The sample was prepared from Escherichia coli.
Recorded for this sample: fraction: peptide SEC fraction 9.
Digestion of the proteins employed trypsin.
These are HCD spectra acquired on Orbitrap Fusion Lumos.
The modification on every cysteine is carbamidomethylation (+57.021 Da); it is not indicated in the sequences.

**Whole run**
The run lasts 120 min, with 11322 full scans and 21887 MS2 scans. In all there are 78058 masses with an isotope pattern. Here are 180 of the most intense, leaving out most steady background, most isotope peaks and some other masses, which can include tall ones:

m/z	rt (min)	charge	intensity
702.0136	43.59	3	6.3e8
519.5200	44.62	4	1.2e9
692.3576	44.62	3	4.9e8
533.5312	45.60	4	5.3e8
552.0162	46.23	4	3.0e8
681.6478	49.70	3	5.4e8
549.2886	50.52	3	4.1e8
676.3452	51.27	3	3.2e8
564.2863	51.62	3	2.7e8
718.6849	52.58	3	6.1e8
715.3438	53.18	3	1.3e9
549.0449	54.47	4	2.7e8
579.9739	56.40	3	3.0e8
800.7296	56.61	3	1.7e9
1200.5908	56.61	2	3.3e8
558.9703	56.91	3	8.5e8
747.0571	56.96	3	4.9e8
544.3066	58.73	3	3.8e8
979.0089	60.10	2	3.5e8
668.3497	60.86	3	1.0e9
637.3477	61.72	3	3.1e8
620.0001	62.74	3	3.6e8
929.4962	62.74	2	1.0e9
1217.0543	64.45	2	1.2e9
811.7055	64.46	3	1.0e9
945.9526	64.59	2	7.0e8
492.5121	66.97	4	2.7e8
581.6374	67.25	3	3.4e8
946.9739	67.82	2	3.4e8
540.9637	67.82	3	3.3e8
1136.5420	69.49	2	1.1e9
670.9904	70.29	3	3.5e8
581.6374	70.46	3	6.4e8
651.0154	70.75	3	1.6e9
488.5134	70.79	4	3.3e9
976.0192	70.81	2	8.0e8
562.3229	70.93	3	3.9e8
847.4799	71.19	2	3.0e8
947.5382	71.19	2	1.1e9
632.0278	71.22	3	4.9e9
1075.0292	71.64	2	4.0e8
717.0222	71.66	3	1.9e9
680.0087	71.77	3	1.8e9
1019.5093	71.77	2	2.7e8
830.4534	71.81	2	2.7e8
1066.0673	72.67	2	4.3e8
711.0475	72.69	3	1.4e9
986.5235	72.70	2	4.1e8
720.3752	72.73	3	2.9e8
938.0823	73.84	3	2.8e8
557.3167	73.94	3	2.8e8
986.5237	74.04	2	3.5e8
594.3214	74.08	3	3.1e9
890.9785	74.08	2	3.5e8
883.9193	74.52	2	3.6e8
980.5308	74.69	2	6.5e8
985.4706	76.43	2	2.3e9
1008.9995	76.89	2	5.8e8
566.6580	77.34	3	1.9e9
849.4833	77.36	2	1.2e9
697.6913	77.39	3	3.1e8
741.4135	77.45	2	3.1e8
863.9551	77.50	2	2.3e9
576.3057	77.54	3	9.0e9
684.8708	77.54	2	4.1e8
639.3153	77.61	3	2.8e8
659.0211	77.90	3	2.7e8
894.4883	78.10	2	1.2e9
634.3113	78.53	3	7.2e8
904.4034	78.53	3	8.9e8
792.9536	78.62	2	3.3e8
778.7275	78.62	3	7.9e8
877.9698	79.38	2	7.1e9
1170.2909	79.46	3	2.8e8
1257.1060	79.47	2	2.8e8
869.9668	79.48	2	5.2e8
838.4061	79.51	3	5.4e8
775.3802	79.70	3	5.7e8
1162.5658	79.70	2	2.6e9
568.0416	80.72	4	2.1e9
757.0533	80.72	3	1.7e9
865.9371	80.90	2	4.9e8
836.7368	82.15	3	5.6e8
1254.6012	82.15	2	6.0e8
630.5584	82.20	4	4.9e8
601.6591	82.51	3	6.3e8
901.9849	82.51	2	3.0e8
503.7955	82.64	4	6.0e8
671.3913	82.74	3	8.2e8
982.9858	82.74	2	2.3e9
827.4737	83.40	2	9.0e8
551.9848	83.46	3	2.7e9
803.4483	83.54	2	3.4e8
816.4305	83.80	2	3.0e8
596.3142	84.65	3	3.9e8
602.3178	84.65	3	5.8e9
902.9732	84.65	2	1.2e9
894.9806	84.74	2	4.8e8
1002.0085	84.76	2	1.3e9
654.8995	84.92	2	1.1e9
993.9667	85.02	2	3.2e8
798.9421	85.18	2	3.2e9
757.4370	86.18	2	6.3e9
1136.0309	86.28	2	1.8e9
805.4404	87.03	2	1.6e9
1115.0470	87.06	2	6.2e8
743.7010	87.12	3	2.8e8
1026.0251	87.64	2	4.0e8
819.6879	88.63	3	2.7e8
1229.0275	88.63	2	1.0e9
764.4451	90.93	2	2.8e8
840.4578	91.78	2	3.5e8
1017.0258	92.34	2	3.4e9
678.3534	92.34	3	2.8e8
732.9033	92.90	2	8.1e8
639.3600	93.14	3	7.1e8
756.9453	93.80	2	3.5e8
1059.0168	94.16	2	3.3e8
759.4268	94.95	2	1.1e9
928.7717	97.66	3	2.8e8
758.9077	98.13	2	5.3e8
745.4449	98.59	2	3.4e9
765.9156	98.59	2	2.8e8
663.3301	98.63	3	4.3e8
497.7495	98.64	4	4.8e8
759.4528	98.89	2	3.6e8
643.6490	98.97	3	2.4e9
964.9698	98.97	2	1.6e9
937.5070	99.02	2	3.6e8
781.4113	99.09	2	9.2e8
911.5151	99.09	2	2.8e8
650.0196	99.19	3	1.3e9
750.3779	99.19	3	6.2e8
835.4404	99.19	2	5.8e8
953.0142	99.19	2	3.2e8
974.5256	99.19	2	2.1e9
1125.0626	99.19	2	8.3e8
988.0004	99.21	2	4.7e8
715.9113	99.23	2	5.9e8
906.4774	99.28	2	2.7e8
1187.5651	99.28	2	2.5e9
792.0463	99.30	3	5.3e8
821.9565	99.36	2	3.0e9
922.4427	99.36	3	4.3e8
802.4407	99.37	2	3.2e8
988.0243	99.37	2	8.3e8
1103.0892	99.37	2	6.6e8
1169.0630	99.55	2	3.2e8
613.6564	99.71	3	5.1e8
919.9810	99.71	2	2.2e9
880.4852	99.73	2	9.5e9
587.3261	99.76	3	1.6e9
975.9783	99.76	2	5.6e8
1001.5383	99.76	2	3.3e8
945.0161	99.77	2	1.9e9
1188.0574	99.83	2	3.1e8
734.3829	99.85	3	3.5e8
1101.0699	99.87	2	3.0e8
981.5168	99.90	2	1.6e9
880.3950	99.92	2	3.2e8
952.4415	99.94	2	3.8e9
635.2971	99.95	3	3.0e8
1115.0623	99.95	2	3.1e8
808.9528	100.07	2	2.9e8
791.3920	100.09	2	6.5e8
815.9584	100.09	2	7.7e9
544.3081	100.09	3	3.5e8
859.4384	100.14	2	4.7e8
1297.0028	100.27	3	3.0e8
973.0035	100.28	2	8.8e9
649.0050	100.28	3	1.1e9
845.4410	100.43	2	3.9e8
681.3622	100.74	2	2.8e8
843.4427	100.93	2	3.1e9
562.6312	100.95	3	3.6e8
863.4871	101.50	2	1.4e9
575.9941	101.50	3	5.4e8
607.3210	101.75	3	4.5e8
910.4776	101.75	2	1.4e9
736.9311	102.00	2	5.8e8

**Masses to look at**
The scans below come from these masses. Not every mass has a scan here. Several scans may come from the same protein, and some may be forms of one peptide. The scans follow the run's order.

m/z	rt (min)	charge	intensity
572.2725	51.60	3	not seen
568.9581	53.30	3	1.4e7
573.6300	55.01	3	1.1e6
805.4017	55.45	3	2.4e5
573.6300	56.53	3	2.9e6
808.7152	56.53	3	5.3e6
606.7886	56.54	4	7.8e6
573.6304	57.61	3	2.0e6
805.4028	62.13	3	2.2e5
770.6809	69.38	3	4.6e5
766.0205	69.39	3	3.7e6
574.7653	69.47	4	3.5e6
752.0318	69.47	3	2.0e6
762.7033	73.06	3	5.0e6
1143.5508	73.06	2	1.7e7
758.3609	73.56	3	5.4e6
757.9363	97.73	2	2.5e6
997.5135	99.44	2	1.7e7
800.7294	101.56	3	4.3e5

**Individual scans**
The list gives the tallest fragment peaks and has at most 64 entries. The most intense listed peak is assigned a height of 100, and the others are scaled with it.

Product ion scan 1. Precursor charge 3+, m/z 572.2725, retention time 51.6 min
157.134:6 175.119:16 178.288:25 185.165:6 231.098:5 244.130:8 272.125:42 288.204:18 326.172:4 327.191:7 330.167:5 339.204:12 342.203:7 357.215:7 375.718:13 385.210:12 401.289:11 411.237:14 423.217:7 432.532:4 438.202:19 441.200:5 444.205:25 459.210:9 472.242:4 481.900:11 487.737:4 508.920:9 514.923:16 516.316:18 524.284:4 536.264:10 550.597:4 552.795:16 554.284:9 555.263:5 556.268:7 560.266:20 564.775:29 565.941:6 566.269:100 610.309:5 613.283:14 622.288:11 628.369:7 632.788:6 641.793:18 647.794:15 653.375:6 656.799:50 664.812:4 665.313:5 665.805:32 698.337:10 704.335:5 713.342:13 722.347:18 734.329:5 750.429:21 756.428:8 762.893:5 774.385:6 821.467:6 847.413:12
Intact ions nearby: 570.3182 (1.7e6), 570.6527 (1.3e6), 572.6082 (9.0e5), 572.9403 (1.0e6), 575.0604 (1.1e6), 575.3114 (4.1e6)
Possible peptides:
1. GDVISDGPEAPHDILR plus an aluminium ion in place of three protons (+23.958 Da), site not determined (fairly confident, 90%)
Fragment matches:
175.119  y1 +R
288.204  y2 +L
401.289  y3 +I
516.316  y4 +D
653.375  y5 +H
327.191  y5^2
750.429  y6 +P
375.718  y6^2
821.467  y7 +A
411.237  y7^2
487.737  y8^2 +E[Cation:Al]
536.264  y9^2 +P
564.775  y10^2 +G
622.288  y11^2 +D
665.805  y12^2 +S
722.347  y13^2 +I
481.900  y13^3
514.923  y14^3 +V
272.125  b3 +GDV
385.210  b4 +I
472.242  b5 +S
613.283  y11-H2O^2
656.799  y12-H2O^2
713.342  y13-H2O^2
244.130  a3
357.215  a4
566.269  p-H2O^3
342.203  int. DIL

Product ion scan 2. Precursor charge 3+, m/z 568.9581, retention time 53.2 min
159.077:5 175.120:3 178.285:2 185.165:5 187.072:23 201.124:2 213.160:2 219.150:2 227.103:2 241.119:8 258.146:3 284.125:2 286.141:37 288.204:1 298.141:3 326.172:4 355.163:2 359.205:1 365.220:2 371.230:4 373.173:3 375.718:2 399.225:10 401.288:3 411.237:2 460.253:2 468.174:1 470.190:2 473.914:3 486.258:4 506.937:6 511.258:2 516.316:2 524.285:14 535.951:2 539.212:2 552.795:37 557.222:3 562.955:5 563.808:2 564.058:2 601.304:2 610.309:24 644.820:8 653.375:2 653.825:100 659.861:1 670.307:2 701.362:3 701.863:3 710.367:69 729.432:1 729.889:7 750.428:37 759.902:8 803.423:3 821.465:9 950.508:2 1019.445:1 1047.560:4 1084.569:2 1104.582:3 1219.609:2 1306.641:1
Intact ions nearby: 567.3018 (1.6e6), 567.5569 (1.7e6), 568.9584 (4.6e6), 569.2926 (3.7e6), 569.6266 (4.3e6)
Possible peptides: unassigned

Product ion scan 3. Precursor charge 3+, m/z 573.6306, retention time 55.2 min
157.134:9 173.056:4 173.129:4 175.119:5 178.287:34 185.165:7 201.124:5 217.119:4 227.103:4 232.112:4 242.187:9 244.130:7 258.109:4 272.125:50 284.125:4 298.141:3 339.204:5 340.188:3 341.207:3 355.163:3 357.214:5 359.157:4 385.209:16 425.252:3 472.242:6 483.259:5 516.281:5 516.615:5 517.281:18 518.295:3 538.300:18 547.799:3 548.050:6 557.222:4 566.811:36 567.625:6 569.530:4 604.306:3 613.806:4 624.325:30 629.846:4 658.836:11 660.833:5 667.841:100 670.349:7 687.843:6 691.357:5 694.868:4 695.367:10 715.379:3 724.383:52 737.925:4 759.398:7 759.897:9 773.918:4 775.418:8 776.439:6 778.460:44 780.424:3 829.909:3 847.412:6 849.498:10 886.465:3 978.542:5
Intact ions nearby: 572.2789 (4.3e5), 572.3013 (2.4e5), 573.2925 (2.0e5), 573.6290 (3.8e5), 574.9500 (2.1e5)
Possible peptides: no reliable match

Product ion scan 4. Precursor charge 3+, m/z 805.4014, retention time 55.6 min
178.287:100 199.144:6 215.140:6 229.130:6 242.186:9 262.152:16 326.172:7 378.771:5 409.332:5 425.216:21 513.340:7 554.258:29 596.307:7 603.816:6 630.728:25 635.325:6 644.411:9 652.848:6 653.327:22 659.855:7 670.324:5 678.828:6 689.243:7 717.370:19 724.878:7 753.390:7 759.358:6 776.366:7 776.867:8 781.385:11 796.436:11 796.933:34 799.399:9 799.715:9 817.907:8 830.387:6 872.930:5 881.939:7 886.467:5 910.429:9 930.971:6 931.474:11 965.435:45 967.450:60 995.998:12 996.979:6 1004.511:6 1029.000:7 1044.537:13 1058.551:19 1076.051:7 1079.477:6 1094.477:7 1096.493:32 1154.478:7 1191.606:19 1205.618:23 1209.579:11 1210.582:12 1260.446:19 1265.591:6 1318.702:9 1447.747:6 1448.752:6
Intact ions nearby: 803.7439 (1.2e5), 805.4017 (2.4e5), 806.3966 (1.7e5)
Possible peptides: unidentified

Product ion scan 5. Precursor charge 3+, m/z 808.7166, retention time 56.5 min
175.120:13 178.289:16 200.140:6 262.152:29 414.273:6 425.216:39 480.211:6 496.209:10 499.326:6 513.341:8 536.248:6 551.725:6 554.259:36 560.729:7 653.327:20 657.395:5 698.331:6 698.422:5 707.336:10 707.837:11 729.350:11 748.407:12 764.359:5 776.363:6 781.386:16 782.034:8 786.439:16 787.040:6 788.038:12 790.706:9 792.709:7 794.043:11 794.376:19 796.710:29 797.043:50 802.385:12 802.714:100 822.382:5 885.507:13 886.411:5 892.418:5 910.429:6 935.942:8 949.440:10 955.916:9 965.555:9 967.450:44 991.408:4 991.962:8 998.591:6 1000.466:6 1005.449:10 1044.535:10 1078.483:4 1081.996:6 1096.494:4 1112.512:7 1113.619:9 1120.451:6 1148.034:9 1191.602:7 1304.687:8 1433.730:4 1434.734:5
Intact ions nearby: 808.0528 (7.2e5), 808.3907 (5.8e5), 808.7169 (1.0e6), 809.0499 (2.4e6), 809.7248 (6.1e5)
Possible peptides:
1. KATIVNAGSSDFLEGEQVEYSR + an aluminium ion in place of three protons (+23.958 Da) (site open) (fairly confident, 90%)
Fragment matches:
175.120  y1 +R
262.152  y2 +S
425.216  y3 +Y
554.259  y4 +E
653.327  y5 +V
781.386  y6 +Q
991.408  y8 +GE[Cation:Al]
496.209  y8^2
1120.451  y9 +E
560.729  y9^2
200.140  b2 +KA
414.273  b4 +TI
513.341  b5 +V
698.422  b7 +NA
1044.535  b11
1191.602  b12 +F
1304.687  b13 +L
1433.730  b14 +E
822.382  b16^2 +GE[Cation:Al]
886.411  b17^2 +Q
935.942  b18^2 +V
1000.466  b19^2 +E
1081.996  b20^2 +Y
536.248  y4-H2O
764.359  y6-NH3
551.725  y9-H2O^2
991.962  b19-NH3^2
802.714  p-H2O^3
1434.734  b14 iso1

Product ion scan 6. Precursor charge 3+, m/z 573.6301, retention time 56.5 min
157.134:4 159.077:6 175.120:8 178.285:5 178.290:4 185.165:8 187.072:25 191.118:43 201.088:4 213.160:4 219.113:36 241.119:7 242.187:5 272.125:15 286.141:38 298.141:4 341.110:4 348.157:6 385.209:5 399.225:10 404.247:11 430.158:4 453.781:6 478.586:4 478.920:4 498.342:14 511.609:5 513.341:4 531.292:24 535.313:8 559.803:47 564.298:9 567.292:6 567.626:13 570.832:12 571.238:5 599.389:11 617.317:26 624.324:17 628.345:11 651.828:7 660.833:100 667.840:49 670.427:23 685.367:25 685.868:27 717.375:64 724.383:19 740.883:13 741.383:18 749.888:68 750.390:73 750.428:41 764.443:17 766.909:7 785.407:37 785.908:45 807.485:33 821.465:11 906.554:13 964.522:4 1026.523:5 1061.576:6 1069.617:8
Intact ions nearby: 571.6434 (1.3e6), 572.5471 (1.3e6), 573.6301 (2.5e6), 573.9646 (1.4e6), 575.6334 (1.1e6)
Possible peptides: unidentified

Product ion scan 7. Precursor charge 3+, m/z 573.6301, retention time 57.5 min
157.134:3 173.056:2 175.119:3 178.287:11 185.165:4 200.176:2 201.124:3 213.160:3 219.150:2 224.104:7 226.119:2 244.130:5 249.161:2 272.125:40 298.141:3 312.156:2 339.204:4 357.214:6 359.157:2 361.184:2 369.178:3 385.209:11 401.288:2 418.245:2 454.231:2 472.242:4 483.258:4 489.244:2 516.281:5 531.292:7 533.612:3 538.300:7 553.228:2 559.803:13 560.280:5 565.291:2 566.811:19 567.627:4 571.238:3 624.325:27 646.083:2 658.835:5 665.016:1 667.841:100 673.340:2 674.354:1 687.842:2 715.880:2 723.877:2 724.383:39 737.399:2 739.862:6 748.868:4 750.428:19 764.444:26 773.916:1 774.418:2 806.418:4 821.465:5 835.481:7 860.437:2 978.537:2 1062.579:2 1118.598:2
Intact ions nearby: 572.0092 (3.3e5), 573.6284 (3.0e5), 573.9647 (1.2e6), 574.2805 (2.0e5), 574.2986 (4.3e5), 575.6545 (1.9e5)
Possible peptides: unknown

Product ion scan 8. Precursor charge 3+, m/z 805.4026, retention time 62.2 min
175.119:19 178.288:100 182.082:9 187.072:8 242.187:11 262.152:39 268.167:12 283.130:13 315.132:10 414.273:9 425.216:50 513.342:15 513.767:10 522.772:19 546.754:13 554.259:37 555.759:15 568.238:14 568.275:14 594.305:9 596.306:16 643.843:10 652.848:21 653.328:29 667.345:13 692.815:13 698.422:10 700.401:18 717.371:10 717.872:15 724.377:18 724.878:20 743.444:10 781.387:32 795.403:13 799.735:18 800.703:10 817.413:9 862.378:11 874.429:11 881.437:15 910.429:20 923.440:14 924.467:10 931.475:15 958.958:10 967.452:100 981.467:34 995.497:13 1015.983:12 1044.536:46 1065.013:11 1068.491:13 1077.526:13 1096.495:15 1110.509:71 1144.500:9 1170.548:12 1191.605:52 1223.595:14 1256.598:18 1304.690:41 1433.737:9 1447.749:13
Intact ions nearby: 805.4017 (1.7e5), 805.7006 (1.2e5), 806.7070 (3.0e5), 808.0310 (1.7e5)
Relative to scan 5, the neutral mass is about 9.94 Da lighter. The peaks in common include that scan's b12, b13, y1, y2, y3, y4, y5 and y6. Moved by the same mass, divided by the ion's charge: scan 5's b16^2 to 817.413, b17^2 to 881.437, b19^2 to 995.497, y9 to 1110.509, y9^2 to 555.759.
Possible peptides:
1. KATIVNAGSSDFLE[Methyl]GEQVEYSR (fairly confident, 90%)
Fragment matches:
175.119  y1 +R
262.152  y2 +S
425.216  y3 +Y
554.259  y4 +E
653.328  y5 +V
781.387  y6 +Q
910.429  y7 +E
967.452  y8 +G
1110.509  y9 +E[Methyl]
555.759  y9^2
1223.595  y10 +L
414.273  b4
513.342  b5 +V
698.422  b7 +NA
1044.536  b11
522.772  b11^2
1191.605  b12 +F
596.306  b12^2
1304.690  b13 +L
652.848  b13^2
1447.749  b14 +E[Methyl]
724.377  b14^2
817.413  b16^2 +GE
881.437  b17^2 +Q
995.497  b19^2 +VE
546.754  y9-H2O^2
513.767  b11-H2O^2
643.843  b13-H2O^2
799.735  p-NH3^3
187.072  int. GE
315.132  int. GEQ
724.878  b14^2 iso1

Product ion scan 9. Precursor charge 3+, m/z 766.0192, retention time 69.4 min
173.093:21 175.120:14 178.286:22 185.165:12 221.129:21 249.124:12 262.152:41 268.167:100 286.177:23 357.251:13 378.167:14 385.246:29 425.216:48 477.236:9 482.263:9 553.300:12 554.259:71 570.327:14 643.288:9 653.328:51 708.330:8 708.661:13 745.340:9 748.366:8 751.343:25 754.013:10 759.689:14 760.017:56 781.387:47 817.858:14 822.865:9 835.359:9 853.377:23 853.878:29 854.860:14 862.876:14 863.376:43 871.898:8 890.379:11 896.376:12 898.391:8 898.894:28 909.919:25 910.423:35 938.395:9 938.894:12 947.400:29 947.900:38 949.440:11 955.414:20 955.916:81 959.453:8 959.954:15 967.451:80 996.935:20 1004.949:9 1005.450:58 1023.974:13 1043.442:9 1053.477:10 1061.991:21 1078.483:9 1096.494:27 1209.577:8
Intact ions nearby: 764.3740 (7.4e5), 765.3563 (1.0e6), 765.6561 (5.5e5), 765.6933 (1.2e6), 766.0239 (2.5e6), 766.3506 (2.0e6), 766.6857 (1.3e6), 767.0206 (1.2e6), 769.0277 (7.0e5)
Against scan 5, the neutral mass is about 128.09 Da lighter. Shared peaks include scan 5's y1, y2, y3, y4, y5 and y6. Moved by the same mass: scan 5's b4 to 286.177 (b3 here), b5 to 385.246 (b4 here), b7 to 570.327 (b6 here).
Possible peptides:
1. ATIVNAGSSDFLEGEQVEYSR with an aluminium ion in place of three protons (+23.958 Da) (unlocalised) (fairly confident, 90%)
Fragment matches:
175.120  y1 +R
262.152  y2 +S
425.216  y3 +Y
554.259  y4 +E
653.328  y5 +V
781.387  y6 +Q
910.423  y7 +E
967.451  y8 +G
1096.494  y9 +E
1209.577  y10 +L
835.359  y14^2
708.661  y19^3
173.093  b2 +AT
286.177  b3 +I
385.246  b4 +V
570.327  b6 +NA
949.440  y8-H2O
1078.483  y9-H2O
854.860  y15-H2O^2
890.379  y16-H2O^2
947.400  y17-H2O^2
996.935  y18-H2O^2
1053.477  y19-H2O^2
268.167  b3-H2O
482.263  b5-NH3
553.300  b6-NH3
357.251  a4
760.017  p-H2O^3
947.900  y17-H2O^2 iso1

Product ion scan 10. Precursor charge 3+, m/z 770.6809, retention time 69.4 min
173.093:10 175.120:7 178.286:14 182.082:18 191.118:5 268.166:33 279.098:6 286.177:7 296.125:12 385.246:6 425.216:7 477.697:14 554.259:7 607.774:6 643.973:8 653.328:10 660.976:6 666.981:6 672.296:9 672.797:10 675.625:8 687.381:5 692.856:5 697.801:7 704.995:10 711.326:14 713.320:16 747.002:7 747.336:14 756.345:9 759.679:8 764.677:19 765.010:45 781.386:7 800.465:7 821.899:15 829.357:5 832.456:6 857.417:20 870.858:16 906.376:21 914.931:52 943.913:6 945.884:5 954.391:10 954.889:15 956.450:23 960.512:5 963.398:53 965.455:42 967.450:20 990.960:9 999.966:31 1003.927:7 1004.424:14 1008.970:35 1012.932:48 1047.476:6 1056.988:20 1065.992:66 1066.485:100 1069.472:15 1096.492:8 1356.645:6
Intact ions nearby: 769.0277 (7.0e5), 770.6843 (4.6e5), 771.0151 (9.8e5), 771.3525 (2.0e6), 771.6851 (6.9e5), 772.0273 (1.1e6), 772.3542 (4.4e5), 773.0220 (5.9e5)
Compared with scan 9, the neutral mass is about 13.99 Da heavier. The peaks in common include that scan's b4, y1, y3, y4, y5, y6, y8 and y9. Moved by the same mass, divided by the ion's charge: scan 9's y19^3 to 713.320.
Possible peptides:
1. ATIVNAGSSDFLEGEQVEYSR and a calcium ion in place of two protons (+37.947 Da), position not fixed by the fragments (fairly confident, 90%)
Fragment matches:
175.120  y1 +R
425.216  y3 +YS
554.259  y4 +E
653.328  y5 +V
781.386  y6 +Q
967.450  y8 +GE
1096.492  y9 +E
1356.645  y11 +FL
870.858  y15^2
906.376  y16^2 +A
963.398  y17^2 +N
1012.932  y18^2 +V
675.625  y18^3
1069.472  y19^2 +I
713.320  y19^3
747.002  y20^3 +T
173.093  b2 +AT
286.177  b3 +I
385.246  b4 +V
954.391  b10
954.889  y17-NH3^2
1003.927  y18-H2O^2
1004.424  y18-NH3^2
268.166  b3-H2O
764.677  p-H2O^3
765.010  p-NH3^3
747.336  y20^3 iso1

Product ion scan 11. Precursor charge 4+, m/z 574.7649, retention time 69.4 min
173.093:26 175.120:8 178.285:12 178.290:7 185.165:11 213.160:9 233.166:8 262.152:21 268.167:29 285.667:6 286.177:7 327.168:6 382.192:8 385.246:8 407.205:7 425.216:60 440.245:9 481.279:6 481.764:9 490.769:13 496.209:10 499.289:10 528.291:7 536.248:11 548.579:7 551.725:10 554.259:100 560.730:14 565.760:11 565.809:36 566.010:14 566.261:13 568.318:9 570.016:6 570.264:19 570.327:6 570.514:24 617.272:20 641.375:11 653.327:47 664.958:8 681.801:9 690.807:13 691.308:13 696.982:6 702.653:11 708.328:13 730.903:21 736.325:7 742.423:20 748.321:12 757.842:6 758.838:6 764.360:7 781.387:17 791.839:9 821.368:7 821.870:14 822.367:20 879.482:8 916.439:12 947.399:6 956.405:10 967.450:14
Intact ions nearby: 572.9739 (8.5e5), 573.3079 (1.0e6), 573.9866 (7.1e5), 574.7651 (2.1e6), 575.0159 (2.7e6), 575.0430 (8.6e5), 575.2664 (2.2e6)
The same neutral mass as scan 9, at another charge and at about the same time. A modification may sit on another residue here, which would move the fragments between the two sites. The peaks in common include scan 9's b6, y1, y2, y3, y4, y5, y6 and y8.
Possible peptides:
1. ATIVNAGSSDFLEGEQVEYSR + an aluminium ion in place of three protons (+23.958 Da) (site open) (fairly confident, 90%)
Fragment matches:
175.120  y1 +R
262.152  y2 +S
425.216  y3 +Y
554.259  y4 +E
653.327  y5 +V
327.168  y5^2
781.387  y6 +Q
967.450  y8 +GE
560.730  y9^2 +E[Cation:Al]
617.272  y10^2 +L
690.807  y11^2 +F
748.321  y12^2 +D
791.839  y13^2 +S
956.405  y17^2
173.093  b2 +AT
286.177  b3 +I
385.246  b4 +V
499.289  b5 +N
570.327  b6 +A
916.439  b10
407.205  y3-H2O
536.248  y4-H2O
764.360  y6-NH3
382.192  y6-H2O^2
551.725  y9-H2O^2
681.801  y11-H2O^2
947.399  y17-H2O^2
268.167  b3-H2O
481.279  b5-H2O
570.264  p-H2O^4
570.514  p-NH3^4
185.165  int. IV-CO
213.160  int. IV
691.308  y11^2 iso1

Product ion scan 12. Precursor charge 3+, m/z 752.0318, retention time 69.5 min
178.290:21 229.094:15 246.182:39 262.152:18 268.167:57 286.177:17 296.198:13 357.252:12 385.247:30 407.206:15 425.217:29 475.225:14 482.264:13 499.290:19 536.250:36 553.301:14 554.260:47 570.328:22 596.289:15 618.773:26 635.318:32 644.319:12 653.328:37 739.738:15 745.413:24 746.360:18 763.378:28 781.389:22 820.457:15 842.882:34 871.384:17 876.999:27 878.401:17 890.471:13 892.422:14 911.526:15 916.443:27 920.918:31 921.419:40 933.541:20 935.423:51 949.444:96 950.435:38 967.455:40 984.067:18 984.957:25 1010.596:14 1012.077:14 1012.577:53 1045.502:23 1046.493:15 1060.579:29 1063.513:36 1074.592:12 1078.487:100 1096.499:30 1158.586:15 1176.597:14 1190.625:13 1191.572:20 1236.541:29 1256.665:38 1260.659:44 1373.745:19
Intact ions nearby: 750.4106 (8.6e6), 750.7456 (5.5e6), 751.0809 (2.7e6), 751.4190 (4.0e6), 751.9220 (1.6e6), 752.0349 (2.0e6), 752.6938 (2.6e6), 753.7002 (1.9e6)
Compared with scan 11, this peptide measures about 41.96 Da lighter. Recurring here: scan 11's b5, b6, b10, y2, y3, y4, y5 and y6. Moved by the same mass, divided by the ion's charge: that scan's y10^2 to 596.289, y17^2 to 935.423.
Possible peptides:
1. ATIVNAGSSDFLEGE[Dehydrated]QVEYSR (tentative, 60%)
2. ATIVNAGSSDFLE[Dehydrated]GEQVEYSR (doubtful, 20%)
3. ATIVNAGSSDFLEGEQVE[Dehydrated]YSR (doubtful, 5%)
These differ only in where the modification sits.
Fragment matches for the leading candidate:
262.152  y2 +SR
425.217  y3 +Y
554.260  y4 +E
653.328  y5 +V
781.389  y6 +Q
892.422  y7 +E[Dehydrated]
949.444  y8 +G
475.225  y8^2
1078.487  y9 +E
1191.572  y10 +L
596.289  y10^2
842.882  y15^2
878.401  y16^2 +A
935.423  y17^2 +N
984.957  y18^2 +V
286.177  b3 +ATI
385.247  b4 +V
499.290  b5 +N
570.328  b6 +A
916.443  b10
1063.513  b11 +F
1176.597  b12 +L
407.206  y3-H2O
536.250  y4-H2O
635.318  y5-H2O
763.378  y6-H2O
268.167  b3-H2O
482.264  b5-NH3
553.301  b6-NH3
1045.502  b11-H2O
1046.493  b11-NH3
1158.586  b12-H2O
357.252  a4
746.360  p-NH3^3

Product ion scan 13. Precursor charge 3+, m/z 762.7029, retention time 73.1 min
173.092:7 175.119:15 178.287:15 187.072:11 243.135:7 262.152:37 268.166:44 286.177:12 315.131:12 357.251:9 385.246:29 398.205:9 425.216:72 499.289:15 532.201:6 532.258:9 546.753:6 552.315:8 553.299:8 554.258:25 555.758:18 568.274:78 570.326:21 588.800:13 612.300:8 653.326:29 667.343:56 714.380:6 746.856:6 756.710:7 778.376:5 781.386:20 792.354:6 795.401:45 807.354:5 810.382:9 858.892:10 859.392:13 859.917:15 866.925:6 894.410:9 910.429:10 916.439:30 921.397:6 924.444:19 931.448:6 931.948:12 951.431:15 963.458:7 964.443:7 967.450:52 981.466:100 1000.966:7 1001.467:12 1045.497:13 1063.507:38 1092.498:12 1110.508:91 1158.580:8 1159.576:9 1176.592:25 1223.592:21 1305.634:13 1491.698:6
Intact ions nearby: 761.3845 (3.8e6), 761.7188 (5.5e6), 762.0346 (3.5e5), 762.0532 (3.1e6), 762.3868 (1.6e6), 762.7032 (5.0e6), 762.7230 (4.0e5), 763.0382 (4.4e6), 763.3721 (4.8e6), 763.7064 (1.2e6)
Relative to scan 8, this peptide measures about 128.10 Da lighter. Recurring here: that scan's y1, y2, y3, y9, y9^2 and y10. Shifted by that mass: scan 8's b4 to 286.177 (b3 here), b5 to 385.246 (b4 here), b7 to 570.326 (b6 here), b11 to 916.439 (b10 here), b12 to 1063.507 (b11 here).
Possible peptides:
1. ATIVNAGSSDFLEGEQVE[Methyl]YSR (fairly confident, 90%)
Fragment matches:
175.119  y1 +R
262.152  y2 +S
425.216  y3 +Y
568.274  y4 +E[Methyl]
667.343  y5 +V
795.401  y6 +Q
398.205  y6^2
924.444  y7 +E
981.466  y8 +G
1110.508  y9 +E
555.758  y9^2
1223.592  y10 +L
612.300  y10^2
858.892  y15^2
894.410  y16^2 +A
951.431  y17^2 +N
1000.966  y18^2 +V
173.092  b2 +AT
286.177  b3 +I
385.246  b4 +V
499.289  b5 +N
570.326  b6 +A
714.380  b8 +GS
916.439  b10 +SD
1063.507  b11 +F
1176.592  b12 +L
1305.634  b13 +E
1491.698  b15 +GE
778.376  y6-NH3
963.458  y8-H2O
964.443  y8-NH3
1092.498  y9-H2O
546.753  y9-H2O^2
268.166  b3-H2O
552.315  b6-H2O
553.299  b6-NH3
1045.497  b11-H2O
1158.580  b12-H2O
1159.576  b12-NH3
357.251  a4
187.072  int. EG
243.135  int. LE
315.131  int. GEQ
859.392  y15^2 iso1
1001.467  y18^2 iso1

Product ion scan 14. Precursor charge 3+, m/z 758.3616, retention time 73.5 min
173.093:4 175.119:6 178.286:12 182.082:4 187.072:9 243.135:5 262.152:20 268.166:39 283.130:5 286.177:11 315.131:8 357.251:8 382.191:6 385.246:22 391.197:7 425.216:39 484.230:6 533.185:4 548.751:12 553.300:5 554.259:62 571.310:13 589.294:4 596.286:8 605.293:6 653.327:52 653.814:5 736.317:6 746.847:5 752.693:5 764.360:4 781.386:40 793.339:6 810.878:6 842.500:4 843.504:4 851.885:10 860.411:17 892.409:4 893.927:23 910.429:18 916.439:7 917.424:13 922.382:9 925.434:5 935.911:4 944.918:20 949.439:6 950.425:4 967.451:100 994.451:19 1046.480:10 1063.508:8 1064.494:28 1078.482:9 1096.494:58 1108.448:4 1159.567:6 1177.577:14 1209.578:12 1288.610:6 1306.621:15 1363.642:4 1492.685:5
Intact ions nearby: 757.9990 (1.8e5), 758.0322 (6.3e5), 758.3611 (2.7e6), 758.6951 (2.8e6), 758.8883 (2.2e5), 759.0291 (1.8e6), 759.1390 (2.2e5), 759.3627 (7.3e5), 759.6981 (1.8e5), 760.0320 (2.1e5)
Compared with scan 13, this peptide measures about 13.02 Da lighter. Recurring here: that scan's b2, b3, b4, y1, y2 and y3. Moved by the same mass, divided by the ion's charge: that scan's y17^2 to 944.918, y18^2 to 994.451.
Possible peptides:
1. ATIVN[Deamidated]AGSSDFLEGEQVEYSR (fairly confident, 95%)
Fragment matches:
175.119  y1 +R
262.152  y2 +S
425.216  y3 +Y
554.259  y4 +E
653.327  y5 +V
781.386  y6 +Q
391.197  y6^2
910.429  y7 +E
967.451  y8 +G
484.230  y8^2
1096.494  y9 +E
548.751  y9^2
1209.578  y10 +L
605.293  y10^2
851.885  y15^2
944.918  y17^2 +N[Deamidated]A
994.451  y18^2 +V
173.093  b2 +AT
286.177  b3 +I
385.246  b4 +V
571.310  b6 +N[Deamidated]A
917.424  b10
1064.494  b11 +F
1177.577  b12 +L
1306.621  b13 +E
1363.642  b14 +G
1492.685  b15 +E
764.360  y6-NH3
382.191  y6-H2O^2
949.439  y8-H2O
950.425  y8-NH3
1078.482  y9-H2O
596.286  y10-H2O^2
935.911  y17-H2O^2
268.166  b3-H2O
553.300  b6-H2O
1046.480  b11-H2O
1159.567  b12-H2O
1288.610  b13-H2O
357.251  a4
187.072  int. N[Deamidated]A
243.135  int. LE
315.131  int. GEQ

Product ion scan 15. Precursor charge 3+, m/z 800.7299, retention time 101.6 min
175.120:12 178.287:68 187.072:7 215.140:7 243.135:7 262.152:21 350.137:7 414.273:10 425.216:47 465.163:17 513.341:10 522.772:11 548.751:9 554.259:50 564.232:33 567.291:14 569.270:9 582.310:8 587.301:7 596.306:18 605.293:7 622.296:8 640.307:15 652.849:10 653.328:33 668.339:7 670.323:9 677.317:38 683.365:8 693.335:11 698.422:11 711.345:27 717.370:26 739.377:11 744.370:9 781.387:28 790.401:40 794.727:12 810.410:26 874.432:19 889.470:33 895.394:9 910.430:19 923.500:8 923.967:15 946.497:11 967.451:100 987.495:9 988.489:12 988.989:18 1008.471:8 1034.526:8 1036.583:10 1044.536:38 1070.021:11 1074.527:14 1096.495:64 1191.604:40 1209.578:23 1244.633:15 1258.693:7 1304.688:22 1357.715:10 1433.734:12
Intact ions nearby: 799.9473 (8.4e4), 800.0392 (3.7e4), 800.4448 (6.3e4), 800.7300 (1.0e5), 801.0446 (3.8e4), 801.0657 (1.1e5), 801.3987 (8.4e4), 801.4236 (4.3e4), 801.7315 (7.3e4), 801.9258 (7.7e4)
Compared with scan 8, the neutral mass is about 14.02 Da lighter. Recurring here: that scan's y1, y2, y3, y4, y5, y6, y7 and y8. Shifted by that mass, divided by the ion's charge: that scan's b14 to 1433.734, b14^2 to 717.370, b16^2 to 810.410, b17^2 to 874.432, b19^2 to 988.489.
Possible peptides:
1. KATIVNAGSSDFLEGEQVEYSR (confident, 99%)
Fragment matches:
175.120  y1 +R
262.152  y2 +S
425.216  y3 +Y
554.259  y4 +E
653.328  y5 +V
781.387  y6 +Q
910.430  y7 +E
967.451  y8 +G
1096.495  y9 +E
548.751  y9^2
1209.578  y10 +L
605.293  y10^2
414.273  b4
513.341  b5 +V
698.422  b7 +NA
1044.536  b11
522.772  b11^2
1191.604  b12 +F
596.306  b12^2
1304.688  b13 +L
652.849  b13^2
1433.734  b14 +E
717.370  b14^2
810.410  b16^2 +GE
874.432  b17^2 +Q
923.967  b18^2 +V
988.489  b19^2 +E
1070.021  b20^2 +Y
587.301  b12-H2O^2
794.727  p-H2O^3
187.072  int. EG
215.140  int. TI
243.135  int. LE
350.137  int. SDF
988.989  b19^2 iso1

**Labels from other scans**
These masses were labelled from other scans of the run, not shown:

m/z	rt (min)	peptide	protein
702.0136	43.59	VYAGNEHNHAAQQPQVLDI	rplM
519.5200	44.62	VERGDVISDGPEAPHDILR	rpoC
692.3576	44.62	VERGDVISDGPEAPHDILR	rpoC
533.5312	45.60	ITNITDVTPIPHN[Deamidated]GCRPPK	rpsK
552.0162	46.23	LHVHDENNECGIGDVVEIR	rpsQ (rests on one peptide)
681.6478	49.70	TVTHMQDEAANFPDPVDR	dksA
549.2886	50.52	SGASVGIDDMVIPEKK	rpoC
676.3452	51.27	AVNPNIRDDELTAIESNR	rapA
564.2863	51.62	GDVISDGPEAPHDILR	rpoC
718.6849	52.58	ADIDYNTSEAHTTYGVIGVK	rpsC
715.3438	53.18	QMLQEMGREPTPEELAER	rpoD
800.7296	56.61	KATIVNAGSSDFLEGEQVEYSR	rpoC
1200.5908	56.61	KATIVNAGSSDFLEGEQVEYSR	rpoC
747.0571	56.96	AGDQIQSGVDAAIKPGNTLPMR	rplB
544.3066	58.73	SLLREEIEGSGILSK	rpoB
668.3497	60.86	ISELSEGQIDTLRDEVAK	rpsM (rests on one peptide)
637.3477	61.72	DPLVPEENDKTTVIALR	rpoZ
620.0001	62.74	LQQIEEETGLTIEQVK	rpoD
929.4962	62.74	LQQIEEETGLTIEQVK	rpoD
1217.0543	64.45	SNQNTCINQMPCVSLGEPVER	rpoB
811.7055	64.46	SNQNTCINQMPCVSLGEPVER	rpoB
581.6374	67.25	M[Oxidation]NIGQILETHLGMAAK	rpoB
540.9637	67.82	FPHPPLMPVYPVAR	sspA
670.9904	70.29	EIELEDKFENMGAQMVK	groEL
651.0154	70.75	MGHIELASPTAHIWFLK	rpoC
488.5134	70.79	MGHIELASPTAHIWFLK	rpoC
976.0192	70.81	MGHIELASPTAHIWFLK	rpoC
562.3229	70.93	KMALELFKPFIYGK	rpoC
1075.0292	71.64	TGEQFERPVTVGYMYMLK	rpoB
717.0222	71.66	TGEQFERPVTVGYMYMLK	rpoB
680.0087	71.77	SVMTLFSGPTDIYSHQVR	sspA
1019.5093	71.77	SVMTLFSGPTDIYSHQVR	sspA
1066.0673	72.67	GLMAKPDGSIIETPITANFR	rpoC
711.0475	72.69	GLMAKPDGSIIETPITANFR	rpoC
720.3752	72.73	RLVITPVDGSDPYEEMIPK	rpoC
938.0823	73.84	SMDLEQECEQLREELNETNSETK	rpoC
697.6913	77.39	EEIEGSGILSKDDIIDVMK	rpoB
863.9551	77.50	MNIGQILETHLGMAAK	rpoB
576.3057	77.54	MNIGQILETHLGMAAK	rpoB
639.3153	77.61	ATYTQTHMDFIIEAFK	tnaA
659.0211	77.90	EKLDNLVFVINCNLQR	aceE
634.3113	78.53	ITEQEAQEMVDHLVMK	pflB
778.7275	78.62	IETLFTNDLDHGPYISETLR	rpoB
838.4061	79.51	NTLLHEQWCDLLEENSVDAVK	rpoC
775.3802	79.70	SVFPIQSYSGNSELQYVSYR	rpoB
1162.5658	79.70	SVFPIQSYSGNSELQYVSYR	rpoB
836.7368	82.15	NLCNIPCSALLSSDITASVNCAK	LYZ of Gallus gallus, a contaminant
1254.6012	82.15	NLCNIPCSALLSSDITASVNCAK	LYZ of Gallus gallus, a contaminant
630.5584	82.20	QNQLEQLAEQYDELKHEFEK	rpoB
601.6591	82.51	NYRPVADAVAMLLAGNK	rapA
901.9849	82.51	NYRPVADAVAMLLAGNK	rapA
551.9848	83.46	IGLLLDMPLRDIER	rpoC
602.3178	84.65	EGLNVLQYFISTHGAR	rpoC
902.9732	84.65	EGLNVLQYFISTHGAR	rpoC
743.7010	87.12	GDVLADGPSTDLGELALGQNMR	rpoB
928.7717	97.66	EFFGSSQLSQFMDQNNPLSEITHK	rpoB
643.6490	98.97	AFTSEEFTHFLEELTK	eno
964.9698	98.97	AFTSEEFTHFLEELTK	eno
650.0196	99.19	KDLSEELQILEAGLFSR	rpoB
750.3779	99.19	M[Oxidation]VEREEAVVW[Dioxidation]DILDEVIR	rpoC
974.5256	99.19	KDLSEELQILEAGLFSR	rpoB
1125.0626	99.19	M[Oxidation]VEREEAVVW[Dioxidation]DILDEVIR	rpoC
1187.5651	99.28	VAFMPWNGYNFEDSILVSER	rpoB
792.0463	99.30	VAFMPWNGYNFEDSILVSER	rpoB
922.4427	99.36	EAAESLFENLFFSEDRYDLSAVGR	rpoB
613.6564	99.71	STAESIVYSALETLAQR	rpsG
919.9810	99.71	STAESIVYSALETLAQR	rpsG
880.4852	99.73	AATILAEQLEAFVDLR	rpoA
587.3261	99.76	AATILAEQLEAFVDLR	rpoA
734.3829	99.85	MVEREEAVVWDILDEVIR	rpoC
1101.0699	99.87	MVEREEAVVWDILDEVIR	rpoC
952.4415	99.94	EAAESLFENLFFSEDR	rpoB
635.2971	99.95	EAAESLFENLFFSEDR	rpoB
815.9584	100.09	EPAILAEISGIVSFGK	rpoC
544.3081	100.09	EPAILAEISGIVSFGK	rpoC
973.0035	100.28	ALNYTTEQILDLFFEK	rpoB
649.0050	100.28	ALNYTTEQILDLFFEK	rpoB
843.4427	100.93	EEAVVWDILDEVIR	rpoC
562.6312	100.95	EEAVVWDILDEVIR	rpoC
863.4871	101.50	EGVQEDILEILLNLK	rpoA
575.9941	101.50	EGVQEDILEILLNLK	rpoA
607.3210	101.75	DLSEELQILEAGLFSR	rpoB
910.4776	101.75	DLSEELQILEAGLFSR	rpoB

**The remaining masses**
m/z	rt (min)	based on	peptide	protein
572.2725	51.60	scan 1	GDVISDGPEAPHDILR with an aluminium ion in place of three protons (+23.958 Da) (unlocalised)	rpoC
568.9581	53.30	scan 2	not assigned	-
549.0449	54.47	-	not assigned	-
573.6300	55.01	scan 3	not assigned	-
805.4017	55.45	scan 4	not assigned	-
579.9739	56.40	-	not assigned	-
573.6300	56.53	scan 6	not assigned	-
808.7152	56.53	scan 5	KATIVNAGSSDFLEGEQVEYSR plus an aluminium ion in place of three protons (+23.958 Da), site not determined	rpoC
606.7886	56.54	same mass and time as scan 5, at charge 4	KATIVNAGSSDFLEGEQVEYSR and an aluminium ion in place of three protons (+23.958 Da), position not fixed by the fragments	rpoC
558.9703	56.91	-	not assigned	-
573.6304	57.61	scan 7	not assigned	-
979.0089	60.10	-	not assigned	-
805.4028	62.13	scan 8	KATIVNAGSSDFLE[Methyl]GEQVEYSR	rpoC
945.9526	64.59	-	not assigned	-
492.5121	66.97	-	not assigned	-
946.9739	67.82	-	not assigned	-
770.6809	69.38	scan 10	ATIVNAGSSDFLEGEQVEYSR with a calcium ion in place of two protons (+37.947 Da) (unlocalised)	rpoC
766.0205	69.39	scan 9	ATIVNAGSSDFLEGEQVEYSR and an aluminium ion in place of three protons (+23.958 Da), position not fixed by the fragments	rpoC
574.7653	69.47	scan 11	ATIVNAGSSDFLEGEQVEYSR with an aluminium ion in place of three protons (+23.958 Da) (unlocalised)	rpoC
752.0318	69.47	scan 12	ATIVNAGSSDFLEGE[Dehydrated]QVEYSR (site uncertain)	rpoC
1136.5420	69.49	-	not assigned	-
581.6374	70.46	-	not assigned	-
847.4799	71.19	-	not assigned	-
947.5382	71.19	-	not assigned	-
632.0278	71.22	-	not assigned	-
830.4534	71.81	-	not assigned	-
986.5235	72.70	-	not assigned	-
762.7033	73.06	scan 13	ATIVNAGSSDFLEGEQVE[Methyl]YSR	rpoC
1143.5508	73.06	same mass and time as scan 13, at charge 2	ATIVNAGSSDFLEGEQVE[Methyl]YSR	rpoC
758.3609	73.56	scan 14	ATIVN[Deamidated]AGSSDFLEGEQVEYSR	rpoC
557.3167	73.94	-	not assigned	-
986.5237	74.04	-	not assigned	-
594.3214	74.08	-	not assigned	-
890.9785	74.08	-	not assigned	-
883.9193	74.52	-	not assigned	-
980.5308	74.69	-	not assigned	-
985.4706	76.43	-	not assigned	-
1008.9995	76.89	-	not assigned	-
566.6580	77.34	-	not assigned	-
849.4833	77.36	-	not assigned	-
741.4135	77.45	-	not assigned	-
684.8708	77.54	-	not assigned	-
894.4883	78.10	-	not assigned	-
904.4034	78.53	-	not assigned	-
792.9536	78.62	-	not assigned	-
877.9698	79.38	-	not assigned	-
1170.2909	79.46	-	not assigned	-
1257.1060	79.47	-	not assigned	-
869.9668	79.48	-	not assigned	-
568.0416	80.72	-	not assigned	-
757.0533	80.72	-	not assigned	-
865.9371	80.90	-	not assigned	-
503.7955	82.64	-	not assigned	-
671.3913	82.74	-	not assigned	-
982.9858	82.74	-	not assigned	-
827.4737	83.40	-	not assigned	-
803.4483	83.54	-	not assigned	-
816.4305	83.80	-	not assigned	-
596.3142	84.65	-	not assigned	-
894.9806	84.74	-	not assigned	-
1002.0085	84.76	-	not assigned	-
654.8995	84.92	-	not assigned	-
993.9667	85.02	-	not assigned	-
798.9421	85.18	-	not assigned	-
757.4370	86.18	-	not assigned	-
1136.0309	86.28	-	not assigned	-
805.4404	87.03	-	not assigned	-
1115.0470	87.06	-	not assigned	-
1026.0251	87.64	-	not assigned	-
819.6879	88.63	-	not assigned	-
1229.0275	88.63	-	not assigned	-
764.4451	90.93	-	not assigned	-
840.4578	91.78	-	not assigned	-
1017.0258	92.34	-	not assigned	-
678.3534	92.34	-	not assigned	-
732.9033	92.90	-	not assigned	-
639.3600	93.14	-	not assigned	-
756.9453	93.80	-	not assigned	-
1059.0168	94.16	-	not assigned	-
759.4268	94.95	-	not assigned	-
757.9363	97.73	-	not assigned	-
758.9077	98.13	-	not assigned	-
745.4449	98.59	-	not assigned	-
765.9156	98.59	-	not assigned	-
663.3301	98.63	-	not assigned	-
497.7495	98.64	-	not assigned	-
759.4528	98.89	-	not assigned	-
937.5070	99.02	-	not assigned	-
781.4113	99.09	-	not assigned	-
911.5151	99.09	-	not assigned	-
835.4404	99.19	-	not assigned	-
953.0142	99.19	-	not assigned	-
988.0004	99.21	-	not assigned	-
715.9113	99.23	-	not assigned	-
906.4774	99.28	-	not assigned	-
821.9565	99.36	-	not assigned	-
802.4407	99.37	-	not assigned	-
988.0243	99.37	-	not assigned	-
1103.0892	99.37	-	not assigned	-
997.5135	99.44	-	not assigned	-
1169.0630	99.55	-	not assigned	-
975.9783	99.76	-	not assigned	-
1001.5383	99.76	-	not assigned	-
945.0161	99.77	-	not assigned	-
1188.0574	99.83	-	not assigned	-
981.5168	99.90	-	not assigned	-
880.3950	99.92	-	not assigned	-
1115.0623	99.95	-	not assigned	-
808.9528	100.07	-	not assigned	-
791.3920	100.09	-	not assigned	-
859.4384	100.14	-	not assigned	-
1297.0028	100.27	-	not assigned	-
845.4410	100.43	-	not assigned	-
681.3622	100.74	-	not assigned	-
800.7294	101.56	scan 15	KATIVNAGSSDFLEGEQVEYSR	rpoC
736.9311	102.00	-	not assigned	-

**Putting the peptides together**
- Scans 1, 5, 8, 9, 10, 11, 12, 13, 14 and 15: 3 peptides of DNA-directed RNA polymerase subunit beta' (rpoC, P0A8T8). These scans cover residues 1207-1222 and 1263-1284 of its 1407 residues.